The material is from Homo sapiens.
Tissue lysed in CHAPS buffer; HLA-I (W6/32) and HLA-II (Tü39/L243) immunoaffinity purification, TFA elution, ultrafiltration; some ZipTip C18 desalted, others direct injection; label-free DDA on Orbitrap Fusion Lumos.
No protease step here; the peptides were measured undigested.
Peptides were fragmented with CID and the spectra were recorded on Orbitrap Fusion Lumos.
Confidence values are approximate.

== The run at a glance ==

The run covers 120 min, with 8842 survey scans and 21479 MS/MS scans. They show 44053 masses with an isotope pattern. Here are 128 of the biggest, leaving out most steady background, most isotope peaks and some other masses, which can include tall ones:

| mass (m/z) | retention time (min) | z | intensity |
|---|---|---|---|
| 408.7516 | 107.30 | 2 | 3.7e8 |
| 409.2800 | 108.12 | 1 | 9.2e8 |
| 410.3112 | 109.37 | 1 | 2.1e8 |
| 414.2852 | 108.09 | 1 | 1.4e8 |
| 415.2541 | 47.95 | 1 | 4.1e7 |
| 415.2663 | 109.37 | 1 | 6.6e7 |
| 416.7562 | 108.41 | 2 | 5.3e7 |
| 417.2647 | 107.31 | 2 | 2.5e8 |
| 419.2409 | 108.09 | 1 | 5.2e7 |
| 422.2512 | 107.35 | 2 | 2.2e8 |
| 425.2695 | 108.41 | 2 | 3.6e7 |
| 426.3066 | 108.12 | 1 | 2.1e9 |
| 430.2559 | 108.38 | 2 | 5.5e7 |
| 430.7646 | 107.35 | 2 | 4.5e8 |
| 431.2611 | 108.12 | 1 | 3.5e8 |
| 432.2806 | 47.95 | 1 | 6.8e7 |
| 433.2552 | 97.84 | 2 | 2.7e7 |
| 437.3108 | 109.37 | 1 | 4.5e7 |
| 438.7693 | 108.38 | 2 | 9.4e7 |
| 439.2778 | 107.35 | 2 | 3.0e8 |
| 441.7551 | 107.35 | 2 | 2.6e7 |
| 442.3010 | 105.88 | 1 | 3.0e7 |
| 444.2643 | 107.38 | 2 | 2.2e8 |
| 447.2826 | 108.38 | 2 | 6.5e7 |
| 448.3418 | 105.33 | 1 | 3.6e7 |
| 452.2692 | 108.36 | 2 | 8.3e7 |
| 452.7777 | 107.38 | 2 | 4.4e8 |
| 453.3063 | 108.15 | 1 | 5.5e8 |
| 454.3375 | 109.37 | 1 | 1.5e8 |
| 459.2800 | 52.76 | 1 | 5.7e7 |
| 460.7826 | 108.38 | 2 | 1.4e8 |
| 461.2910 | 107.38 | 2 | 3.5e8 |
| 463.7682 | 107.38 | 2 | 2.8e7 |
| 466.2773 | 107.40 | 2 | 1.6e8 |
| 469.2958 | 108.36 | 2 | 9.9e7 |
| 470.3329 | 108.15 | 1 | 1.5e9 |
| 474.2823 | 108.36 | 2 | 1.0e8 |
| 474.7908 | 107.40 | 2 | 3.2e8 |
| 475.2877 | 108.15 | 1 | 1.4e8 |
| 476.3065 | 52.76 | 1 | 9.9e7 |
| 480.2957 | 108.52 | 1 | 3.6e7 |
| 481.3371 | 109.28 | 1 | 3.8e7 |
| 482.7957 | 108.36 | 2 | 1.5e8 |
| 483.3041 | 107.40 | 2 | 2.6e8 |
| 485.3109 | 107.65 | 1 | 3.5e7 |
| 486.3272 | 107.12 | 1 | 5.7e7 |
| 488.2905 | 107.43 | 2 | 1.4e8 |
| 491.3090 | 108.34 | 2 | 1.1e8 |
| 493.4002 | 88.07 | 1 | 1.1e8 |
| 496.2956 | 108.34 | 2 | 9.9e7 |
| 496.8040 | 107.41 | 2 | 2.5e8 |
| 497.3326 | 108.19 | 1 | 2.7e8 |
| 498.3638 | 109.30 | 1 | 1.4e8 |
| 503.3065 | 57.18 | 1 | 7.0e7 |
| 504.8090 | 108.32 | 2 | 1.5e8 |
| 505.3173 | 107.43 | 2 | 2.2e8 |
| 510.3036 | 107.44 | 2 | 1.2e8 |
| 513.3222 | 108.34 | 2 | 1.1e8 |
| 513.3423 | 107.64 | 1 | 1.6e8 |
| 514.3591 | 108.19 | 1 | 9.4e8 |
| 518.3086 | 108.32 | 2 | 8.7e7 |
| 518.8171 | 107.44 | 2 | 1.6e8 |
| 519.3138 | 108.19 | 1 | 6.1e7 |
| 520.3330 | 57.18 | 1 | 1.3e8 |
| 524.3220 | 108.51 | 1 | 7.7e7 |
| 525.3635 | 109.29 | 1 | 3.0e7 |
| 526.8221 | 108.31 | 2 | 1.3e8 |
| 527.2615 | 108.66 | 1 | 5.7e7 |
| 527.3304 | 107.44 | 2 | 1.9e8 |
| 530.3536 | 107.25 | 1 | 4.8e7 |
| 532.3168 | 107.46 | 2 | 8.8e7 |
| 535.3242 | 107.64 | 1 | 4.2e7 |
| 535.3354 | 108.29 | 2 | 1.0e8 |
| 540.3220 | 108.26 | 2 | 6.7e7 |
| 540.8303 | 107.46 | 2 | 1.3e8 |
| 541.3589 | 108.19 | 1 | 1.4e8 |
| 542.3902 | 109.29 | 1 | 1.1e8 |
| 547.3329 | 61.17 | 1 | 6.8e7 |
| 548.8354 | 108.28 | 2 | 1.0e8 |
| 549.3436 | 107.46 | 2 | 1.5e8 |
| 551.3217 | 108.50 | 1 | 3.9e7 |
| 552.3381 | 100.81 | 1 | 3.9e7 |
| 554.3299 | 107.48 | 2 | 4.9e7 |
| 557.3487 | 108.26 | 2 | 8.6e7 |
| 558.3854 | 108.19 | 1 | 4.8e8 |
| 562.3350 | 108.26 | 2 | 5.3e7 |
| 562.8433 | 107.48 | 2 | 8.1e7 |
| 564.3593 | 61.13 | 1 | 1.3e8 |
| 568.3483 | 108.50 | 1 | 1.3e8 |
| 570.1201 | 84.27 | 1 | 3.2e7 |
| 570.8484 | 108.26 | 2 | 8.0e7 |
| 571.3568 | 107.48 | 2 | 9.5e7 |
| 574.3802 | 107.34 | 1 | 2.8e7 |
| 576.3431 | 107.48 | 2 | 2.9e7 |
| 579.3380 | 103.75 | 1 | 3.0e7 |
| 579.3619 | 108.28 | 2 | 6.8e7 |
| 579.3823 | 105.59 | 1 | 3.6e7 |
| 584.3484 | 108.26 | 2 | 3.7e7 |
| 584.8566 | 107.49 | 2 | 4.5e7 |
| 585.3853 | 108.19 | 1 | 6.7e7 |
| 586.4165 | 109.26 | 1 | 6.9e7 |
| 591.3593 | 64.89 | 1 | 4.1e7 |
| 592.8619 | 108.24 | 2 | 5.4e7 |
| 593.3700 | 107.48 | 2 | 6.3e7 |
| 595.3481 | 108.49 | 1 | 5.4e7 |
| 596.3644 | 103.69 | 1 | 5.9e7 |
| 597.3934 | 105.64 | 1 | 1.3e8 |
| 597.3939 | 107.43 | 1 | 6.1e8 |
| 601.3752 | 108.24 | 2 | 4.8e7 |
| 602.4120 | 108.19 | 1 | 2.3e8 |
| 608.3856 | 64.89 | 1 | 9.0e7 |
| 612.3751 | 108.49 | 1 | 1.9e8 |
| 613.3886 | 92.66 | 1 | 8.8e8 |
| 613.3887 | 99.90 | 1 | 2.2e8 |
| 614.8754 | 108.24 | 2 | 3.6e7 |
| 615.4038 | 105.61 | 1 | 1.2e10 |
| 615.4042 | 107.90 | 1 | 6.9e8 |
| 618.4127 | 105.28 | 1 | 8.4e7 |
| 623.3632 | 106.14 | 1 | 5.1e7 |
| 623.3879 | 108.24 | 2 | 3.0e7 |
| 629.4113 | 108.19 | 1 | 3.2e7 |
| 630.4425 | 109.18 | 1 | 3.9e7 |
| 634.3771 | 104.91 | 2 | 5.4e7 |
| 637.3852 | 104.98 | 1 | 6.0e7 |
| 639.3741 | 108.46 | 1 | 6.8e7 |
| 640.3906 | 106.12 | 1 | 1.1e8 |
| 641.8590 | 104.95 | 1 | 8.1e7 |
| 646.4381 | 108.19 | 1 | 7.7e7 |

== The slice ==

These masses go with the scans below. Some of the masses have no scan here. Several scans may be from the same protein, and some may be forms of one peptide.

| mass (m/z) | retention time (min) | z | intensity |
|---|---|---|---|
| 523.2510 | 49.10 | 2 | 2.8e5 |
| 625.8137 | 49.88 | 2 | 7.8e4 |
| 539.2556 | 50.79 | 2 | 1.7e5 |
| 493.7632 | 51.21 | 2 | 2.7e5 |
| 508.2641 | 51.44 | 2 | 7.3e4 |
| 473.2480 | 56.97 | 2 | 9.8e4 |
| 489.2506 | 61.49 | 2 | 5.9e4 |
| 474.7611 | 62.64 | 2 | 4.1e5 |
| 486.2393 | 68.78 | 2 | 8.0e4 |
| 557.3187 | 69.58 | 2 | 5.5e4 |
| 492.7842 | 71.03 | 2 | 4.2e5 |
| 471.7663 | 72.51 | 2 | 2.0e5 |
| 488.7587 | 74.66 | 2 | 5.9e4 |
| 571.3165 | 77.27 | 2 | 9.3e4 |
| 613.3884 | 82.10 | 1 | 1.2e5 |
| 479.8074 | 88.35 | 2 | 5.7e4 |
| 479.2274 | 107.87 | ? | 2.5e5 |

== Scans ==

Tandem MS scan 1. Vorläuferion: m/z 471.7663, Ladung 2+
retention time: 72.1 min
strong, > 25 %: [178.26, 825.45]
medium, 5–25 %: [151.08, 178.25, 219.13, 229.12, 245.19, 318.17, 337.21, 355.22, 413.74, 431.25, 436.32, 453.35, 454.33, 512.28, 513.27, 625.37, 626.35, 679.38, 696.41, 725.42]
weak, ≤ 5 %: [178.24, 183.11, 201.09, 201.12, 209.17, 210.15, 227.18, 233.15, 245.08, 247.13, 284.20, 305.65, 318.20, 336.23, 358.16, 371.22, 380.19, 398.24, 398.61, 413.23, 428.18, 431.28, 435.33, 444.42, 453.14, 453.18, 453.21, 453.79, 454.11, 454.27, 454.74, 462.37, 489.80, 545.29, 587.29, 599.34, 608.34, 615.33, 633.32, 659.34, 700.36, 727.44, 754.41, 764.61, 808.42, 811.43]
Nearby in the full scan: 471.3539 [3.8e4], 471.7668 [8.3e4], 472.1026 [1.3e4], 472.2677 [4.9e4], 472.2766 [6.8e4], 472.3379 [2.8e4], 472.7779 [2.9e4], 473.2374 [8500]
Plausible peptides: {"GLLNNIAEV": "near certain, 99%"}
Ion assignments: 229.12 = y2-H2O+, 247.13 = y2+, 284.20 = b3+, 318.17 = y3+, 398.24 = b4+, 431.25 = y4+, 512.28 = b5+, 545.29 = y5+, 608.34 = b6-NH3+, 625.37 = b6+, 659.34 = y6+, 679.38 = b7-NH3+, 696.41 = b7+, 754.41 = y7-H2O+, 808.42 = b8-NH3+, 825.45 = b8+

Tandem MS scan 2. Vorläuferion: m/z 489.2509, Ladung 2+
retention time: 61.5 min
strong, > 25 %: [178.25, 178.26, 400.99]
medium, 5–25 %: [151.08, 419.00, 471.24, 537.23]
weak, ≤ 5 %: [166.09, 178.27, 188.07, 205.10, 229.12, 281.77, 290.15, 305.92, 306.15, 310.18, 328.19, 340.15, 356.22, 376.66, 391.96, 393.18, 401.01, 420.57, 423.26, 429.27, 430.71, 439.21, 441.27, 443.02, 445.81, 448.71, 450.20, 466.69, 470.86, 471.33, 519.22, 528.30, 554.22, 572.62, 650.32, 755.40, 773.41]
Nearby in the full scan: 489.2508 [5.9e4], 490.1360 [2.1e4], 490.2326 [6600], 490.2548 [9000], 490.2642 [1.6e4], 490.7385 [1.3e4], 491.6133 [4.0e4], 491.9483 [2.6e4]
Plausible peptides: {"EVVISGSTW": "very likely, 90%"}
Ion assignments: 205.10 = y1+, 229.12 = b2+, 306.15 = y2+, 310.18 = b3-H2O+, 328.19 = b3+, 393.18 = y3+, 423.26 = b4-H2O+, 441.27 = b4+, 450.20 = y4+, 519.22 = y5-H2O+, 528.30 = b5+, 537.23 = y5+, 650.32 = y6+, 755.40 = b8-H2O+, 773.41 = b8+

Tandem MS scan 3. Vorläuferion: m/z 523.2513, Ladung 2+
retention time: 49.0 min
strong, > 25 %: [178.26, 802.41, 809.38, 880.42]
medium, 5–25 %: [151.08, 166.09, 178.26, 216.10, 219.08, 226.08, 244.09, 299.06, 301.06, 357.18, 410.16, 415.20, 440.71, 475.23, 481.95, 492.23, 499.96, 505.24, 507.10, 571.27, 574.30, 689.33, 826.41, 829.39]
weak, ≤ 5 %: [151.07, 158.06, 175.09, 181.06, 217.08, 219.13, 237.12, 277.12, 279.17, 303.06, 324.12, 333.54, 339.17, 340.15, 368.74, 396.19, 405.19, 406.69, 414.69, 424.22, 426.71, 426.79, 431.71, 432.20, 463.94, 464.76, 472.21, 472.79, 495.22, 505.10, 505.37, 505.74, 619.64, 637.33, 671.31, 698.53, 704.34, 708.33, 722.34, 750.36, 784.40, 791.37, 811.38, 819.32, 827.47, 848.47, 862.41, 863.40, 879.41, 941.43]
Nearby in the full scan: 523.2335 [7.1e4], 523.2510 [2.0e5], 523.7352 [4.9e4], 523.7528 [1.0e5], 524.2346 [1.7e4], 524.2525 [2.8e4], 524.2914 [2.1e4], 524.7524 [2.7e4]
Plausible peptides: {"NEIDVHTAF": "near certain, 99%"}
Ion assignments: 166.09 = y1+, 216.10 = a2+, 226.08 = b2-H2O+, 237.12 = y2+, 244.09 = b2+, 339.17 = b3-H2O+, 340.15 = b3-NH3+, 357.18 = b3+, 396.19 = b7-H2O++, 405.19 = b7++, 431.71 = b8-H2O++, 432.20 = b8-NH3++, 440.71 = b8++, 472.21 = b4+, 475.23 = y4+, 571.27 = b5+, 574.30 = y5+, 671.31 = y6-H2O+, 689.33 = y6+, 708.33 = b6+, 784.40 = y7-H2O+, 791.37 = b7-H2O+, 802.41 = y7+, 809.38 = b7+, 862.41 = b8-H2O+, 863.40 = b8-NH3+, 880.42 = b8+

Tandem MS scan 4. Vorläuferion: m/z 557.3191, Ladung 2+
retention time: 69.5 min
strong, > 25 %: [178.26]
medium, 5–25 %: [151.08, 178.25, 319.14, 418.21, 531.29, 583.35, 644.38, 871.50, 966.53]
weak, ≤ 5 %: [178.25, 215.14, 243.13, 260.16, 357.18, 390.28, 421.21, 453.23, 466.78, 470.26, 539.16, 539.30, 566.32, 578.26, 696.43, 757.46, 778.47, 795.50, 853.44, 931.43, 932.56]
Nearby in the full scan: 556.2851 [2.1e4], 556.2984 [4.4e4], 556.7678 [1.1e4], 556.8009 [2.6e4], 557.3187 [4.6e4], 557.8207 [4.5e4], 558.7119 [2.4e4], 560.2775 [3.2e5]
Plausible peptides: {"LENLLLVHY": "near certain, 99%"}
Ion assignments: 215.14 = a2+, 243.13 = b2+, 319.14 = y2+, 357.18 = b3+, 418.21 = y3+, 453.23 = b4-NH3+, 466.78 = b8++, 470.26 = b4+, 531.29 = y4+, 566.32 = b5-NH3+, 583.35 = b5+, 644.38 = y5+, 696.43 = b6+, 757.46 = y6+, 778.47 = b7-NH3+, 795.50 = b7+, 871.50 = y7+, 932.56 = b8+

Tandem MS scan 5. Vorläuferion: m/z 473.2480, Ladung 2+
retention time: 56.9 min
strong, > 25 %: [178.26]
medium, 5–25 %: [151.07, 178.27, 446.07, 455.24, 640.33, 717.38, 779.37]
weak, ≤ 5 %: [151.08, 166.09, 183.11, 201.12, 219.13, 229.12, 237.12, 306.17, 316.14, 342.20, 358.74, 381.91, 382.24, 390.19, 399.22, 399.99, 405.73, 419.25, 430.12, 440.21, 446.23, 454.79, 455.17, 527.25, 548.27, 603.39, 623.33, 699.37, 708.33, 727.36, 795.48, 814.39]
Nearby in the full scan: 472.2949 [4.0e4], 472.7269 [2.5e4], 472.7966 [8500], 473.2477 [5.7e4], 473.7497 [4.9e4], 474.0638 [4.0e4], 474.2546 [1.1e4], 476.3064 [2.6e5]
Plausible peptides: {"EVPGGSLSSL": "near certain, 99%"}
Ion assignments: 201.12 = a2+, 219.13 = y2+, 229.12 = b2+, 306.17 = y3+, 419.25 = y4+, 440.21 = b5+, 527.25 = b6+, 640.33 = b7+, 699.37 = y8-H2O+, 717.38 = y8+, 727.36 = b8+, 814.39 = b9+

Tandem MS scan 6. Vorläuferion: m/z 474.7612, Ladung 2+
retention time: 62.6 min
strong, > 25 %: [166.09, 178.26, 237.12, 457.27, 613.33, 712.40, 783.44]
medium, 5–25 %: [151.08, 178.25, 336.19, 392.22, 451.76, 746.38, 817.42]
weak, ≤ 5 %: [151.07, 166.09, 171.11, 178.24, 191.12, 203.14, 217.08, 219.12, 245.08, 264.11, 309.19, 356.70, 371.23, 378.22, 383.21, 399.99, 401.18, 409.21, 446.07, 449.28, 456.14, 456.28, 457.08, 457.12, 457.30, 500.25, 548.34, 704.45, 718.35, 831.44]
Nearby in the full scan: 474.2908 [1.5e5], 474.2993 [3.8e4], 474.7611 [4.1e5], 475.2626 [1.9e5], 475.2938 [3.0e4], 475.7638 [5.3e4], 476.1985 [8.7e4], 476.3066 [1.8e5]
Plausible peptides: {"DERVLVAF": "near certain, 99%"}
Ion assignments: 166.09 = y1+, 171.11 = int. VA, 217.08 = a2+, 237.12 = y2+, 245.08 = b2+, 336.19 = y3+, 356.70 = b6++, 383.21 = b7-H2O++, 392.22 = b7++, 401.18 = b3+, 449.28 = y4+, 500.25 = b4+, 548.34 = y5+, 613.33 = b5+, 704.45 = y6+, 712.40 = b6+, 783.44 = b7+

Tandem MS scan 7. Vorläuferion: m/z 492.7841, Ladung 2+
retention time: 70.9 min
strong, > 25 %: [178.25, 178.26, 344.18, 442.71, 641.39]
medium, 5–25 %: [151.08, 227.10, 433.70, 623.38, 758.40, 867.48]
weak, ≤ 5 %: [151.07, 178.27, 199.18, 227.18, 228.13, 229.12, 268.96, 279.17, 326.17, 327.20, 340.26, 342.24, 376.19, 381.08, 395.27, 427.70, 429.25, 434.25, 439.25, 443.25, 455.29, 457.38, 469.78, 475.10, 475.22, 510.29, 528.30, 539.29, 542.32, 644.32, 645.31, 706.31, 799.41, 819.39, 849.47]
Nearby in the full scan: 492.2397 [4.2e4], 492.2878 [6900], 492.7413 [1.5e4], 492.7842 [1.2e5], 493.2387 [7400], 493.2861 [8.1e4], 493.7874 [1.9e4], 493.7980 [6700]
Plausible peptides: {"IIIDSVPEV": "near certain, 99%"}
Ion assignments: 199.18 = a2+, 227.10 = int. PE, 227.18 = b2+, 229.12 = y2-H2O+, 326.17 = y3-H2O+, 340.26 = b3+, 344.18 = y3+, 443.25 = y4+, 455.29 = b4+, 542.32 = b5+, 623.38 = b6-H2O+, 641.39 = b6+, 645.31 = y6+, 758.40 = y7+, 849.47 = b8-H2O+, 867.48 = b8+

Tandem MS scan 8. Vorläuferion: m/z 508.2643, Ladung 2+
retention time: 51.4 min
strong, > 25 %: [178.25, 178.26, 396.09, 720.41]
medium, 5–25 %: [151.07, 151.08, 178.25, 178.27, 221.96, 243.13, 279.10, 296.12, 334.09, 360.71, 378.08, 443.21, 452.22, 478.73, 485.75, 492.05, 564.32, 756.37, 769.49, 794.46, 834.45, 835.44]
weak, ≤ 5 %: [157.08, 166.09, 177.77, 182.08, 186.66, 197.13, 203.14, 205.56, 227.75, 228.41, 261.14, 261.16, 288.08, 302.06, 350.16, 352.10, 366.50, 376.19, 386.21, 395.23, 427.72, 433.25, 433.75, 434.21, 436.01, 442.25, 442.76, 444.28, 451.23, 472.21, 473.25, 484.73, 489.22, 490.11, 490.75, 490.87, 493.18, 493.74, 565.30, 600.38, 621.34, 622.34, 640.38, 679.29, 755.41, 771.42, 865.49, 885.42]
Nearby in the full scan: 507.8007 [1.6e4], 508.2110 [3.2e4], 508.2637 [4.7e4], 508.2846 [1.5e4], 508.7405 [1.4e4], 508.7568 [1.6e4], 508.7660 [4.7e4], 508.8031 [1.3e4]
Plausible peptides: {"HEIALGVNY": "near certain, 99%"}
Ion assignments: 182.08 = y1+, 279.10 = y2-NH3+, 296.12 = y2+, 360.71 = b7++, 434.21 = y4-H2O+, 451.23 = b4+, 452.22 = y4+, 564.32 = b5+, 565.30 = y5+, 621.34 = b6+, 720.41 = b7+, 834.45 = b8+

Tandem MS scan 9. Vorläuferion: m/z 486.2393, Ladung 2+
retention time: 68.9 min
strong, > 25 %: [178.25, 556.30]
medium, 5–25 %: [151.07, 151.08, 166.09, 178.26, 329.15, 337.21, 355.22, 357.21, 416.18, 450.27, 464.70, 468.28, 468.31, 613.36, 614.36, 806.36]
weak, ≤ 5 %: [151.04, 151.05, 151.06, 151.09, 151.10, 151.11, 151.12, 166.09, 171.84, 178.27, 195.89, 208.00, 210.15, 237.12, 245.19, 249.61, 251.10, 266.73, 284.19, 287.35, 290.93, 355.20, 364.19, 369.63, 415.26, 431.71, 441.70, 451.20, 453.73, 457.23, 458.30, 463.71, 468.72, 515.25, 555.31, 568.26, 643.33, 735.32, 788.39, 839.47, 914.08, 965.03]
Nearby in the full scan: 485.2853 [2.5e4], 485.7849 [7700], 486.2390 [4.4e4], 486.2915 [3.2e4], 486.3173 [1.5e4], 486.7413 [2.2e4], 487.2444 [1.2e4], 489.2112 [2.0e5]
Plausible peptides: {"VEVEVSYF": "near certain, 98%"}
Ion assignments: 166.09 = y1+, 329.15 = y2+, 416.18 = y3+, 457.23 = b4+, 515.25 = y4+, 556.30 = b5+, 643.33 = b6+, 788.39 = b7-H2O+

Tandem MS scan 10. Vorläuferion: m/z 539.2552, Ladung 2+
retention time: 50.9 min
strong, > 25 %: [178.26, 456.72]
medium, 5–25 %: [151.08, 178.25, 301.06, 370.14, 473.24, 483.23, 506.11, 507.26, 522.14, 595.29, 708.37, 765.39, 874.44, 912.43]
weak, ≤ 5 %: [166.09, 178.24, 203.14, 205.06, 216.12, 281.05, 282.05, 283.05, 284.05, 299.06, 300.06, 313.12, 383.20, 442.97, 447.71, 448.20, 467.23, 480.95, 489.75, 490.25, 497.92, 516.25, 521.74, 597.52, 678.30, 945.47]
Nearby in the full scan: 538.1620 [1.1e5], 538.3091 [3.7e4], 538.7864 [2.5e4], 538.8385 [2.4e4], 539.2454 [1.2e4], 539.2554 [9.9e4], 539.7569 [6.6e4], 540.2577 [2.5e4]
Plausible peptides: {"HITDQIGM[+15.9949]F": "very likely, 95%"}
Ion assignments: 166.09 = y1+, 313.12 = y2+, 370.14 = y3+, 383.20 = b7++, 447.71 = b8-H2O++, 448.20 = b8-NH3++, 456.72 = b8++, 467.23 = b4+, 483.23 = y4+, 507.26 = parent-CH4SO++, 595.29 = b5+, 708.37 = b6+, 765.39 = b7+, 912.43 = b8+

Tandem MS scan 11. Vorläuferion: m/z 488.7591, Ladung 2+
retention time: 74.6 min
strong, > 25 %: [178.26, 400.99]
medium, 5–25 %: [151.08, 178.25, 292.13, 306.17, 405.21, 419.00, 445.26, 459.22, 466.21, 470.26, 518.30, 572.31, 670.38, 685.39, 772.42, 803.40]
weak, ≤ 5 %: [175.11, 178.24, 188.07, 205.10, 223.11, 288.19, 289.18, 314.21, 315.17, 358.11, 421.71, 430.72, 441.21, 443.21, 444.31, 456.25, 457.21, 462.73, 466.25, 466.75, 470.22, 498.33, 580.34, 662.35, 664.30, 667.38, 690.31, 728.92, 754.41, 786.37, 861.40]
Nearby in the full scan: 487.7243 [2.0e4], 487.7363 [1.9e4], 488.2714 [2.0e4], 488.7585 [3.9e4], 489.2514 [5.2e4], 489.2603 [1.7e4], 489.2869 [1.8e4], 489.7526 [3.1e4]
Plausible peptides: {"SVQGSLLSW": "near certain, 99%"}
Ion assignments: 205.10 = y1+, 292.13 = y2+, 315.17 = b3+, 405.21 = y3+, 441.21 = b5-H2O+, 459.22 = b5+, 518.30 = y4+, 572.31 = b6+, 662.35 = y6+, 667.38 = b7-H2O+, 685.39 = b7+, 754.41 = b8-H2O+, 772.42 = b8+
Probable co-eluting peptide: SLLDNM[+15.9949]IGV [z=2] - 175.11 = y2+, 288.19 = y3+, 314.21 = b3+, 664.30 = y6+, 690.31 = b6+, 803.40 = b7+

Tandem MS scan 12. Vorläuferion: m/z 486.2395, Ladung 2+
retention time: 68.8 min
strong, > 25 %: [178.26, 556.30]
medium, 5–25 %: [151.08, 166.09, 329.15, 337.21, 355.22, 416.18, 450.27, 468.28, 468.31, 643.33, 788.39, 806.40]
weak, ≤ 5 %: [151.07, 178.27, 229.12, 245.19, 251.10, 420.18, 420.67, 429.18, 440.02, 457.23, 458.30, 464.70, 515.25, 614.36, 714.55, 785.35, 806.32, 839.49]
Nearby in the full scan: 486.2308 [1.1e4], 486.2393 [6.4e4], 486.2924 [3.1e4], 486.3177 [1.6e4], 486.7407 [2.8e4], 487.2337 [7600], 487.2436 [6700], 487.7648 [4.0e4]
The same precursor as scan 9 and at about the same time. Recurring here: scan 9's b4+, b5+, b6+, y1+, y2+, y3+ and y4+.
Plausible peptides: {"VEVEVSYF": "near certain, 99%"}
Ion assignments: 166.09 = y1+, 229.12 = b2+, 251.10 = int. SY, 329.15 = y2+, 416.18 = y3+, 457.23 = b4+, 515.25 = y4+, 556.30 = b5+, 643.33 = b6+, 788.39 = b7-H2O+, 806.40 = b7+

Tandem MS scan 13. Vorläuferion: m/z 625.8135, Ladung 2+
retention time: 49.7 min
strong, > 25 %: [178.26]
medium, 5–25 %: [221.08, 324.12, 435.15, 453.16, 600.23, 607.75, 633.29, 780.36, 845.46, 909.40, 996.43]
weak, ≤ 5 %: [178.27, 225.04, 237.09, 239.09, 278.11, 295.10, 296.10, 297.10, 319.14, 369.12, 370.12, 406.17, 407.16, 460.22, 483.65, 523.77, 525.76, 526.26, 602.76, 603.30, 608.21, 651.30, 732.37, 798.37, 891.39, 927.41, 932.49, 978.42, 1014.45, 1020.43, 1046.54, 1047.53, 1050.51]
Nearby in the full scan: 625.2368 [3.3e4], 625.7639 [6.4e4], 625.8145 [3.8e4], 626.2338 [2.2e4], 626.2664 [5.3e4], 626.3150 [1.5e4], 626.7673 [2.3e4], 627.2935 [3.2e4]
Plausible peptides: {"TVVERM[+15.9949]LSNW": "very likely, 90%"}
Ion assignments: 319.14 = y2+, 406.17 = y3+, 523.77 = b9++, 525.76 = y8++, 526.26 = y8++ isotope, 732.37 = b6+, 845.46 = b7+, 932.49 = b8+, 1046.54 = b9+, 1050.51 = y8+

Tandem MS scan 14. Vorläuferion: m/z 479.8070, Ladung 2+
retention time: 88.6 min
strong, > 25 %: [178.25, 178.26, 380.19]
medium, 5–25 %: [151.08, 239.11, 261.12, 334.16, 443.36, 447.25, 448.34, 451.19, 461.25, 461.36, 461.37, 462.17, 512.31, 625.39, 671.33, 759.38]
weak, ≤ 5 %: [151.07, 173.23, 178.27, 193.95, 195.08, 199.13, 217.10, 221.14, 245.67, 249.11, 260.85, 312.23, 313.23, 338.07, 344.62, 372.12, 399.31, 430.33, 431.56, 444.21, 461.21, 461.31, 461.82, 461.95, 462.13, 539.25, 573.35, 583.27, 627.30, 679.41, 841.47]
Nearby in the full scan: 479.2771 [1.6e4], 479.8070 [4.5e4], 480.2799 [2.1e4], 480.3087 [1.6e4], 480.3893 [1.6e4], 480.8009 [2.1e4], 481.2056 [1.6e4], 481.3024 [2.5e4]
Plausible peptides: no peptide assigned

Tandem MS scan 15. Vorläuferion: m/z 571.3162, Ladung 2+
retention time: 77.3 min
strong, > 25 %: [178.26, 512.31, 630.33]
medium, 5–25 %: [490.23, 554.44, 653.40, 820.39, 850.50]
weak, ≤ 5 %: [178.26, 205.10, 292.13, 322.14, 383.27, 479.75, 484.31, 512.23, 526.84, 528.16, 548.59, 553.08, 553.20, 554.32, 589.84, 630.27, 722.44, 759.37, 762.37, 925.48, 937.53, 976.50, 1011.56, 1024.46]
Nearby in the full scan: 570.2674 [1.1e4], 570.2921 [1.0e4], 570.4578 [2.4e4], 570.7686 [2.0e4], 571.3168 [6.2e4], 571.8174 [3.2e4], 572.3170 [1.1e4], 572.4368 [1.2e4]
Plausible peptides: {"VVIAEPLQSW": "near certain, 99%"}
Ion assignments: 205.10 = y1+, 292.13 = y2+, 383.27 = b4+, 484.31 = a5+, 512.31 = b5+, 630.33 = y5+, 722.44 = b7+, 759.37 = y6+, 850.50 = b8+, 925.48 = y8-H2O+, 937.53 = b9+

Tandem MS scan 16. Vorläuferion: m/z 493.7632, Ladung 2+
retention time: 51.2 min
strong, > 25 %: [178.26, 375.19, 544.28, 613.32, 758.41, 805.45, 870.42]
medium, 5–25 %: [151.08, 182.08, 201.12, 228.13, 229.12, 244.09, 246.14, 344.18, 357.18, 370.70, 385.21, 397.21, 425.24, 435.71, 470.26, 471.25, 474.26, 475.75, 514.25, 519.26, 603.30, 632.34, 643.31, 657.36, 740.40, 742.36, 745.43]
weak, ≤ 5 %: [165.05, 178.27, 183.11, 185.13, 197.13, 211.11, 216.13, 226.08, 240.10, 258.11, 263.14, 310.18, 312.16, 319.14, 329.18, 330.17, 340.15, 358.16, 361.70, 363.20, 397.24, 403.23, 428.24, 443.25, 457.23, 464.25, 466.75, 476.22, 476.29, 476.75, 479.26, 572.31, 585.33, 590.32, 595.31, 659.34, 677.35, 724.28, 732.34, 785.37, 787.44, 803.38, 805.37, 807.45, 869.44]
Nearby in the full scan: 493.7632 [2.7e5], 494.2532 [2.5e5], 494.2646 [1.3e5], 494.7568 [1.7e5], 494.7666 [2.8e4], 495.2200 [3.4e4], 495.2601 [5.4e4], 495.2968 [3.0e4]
Plausible peptides: {"VETIFSKY": "near certain, 99%"}
Ion assignments: 182.08 = y1+, 201.12 = a2+, 211.11 = b2-H2O+, 229.12 = b2+, 310.18 = y2+, 312.16 = b3-H2O+, 329.18 = y5++, 330.17 = b3+, 344.18 = int. ETI, 363.20 = int. FSK, 370.70 = y6-H2O++, 397.21 = y3+, 403.23 = b7++, 425.24 = b4-H2O+, 435.71 = y7-NH3++, 443.25 = b4+, 476.29 = int. IFSK, 544.28 = y4+, 572.31 = b5-H2O+, 590.32 = b5+, 657.36 = y5+, 659.34 = b6-H2O+, 677.35 = b6+, 740.40 = y6-H2O+, 758.41 = y6+, 787.44 = b7-H2O+, 805.45 = b7+, 869.44 = y7-H2O+, 870.42 = y7-NH3+
Probable co-eluting peptide: ALAEEVEQV [z=2] - 185.13 = b2+, 246.14 = y2+, 375.19 = y3+, 385.21 = b4+, 474.26 = y4+, 514.25 = b5+, 603.30 = y5+, 613.32 = b6+, 732.34 = y6+, 742.36 = b7+, 803.38 = y7+

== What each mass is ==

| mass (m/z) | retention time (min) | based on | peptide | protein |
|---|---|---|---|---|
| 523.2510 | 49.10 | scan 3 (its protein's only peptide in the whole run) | NEIDVHTAF | HEPH (rests on one peptide) |
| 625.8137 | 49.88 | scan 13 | TVVERM[+15.9949]LSNW | PLXNB2 |
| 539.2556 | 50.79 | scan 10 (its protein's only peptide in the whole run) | HITDQIGM[+15.9949]F | GOT2 (or a close relative) (rests on one peptide) |
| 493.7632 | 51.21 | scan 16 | VETIFSKY | RALY |
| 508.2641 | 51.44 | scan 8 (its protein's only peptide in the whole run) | HEIALGVNY | RIPK2 (rests on one peptide) |
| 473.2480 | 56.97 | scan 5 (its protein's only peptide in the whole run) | EVPGGSLSSL | MAP3K6 (rests on one peptide) |
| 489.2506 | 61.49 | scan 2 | EVVISGSTW | MID1 |
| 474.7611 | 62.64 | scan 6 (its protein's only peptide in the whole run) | DERVLVAF | TRAPPC4 (rests on one peptide) |
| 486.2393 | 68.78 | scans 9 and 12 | VEVEVSYF | ZYG11B |
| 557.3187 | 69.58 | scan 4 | LENLLLVHY | PEAK1 |
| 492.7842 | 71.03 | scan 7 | IIIDSVPEV | ZHX3 |
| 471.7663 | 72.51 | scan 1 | GLLNNIAEV | ZYG11B (or a close relative) |
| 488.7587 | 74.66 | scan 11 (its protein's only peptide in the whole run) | SVQGSLLSW | ZZEF1 (rests on one peptide) |
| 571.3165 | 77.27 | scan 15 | VVIAEPLQSW | PLXNB2 |
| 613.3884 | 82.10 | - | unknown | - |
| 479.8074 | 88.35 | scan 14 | unknown | - |
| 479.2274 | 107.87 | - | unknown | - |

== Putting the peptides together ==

- Scans 1, 9 and 12: 2 peptides of Protein zyg-11 homolog B (ZYG11B, Q9C0D3). These scans cover residues 563-571 and 594-601 of its 744 residues. 1 of the peptides could also come from a close relative.
- Scans 13 and 15: 2 peptides of Plexin-B2 (PLXNB2, O15031). These scans cover residues 1017-1026 and 1395-1404 of its 1838 residues.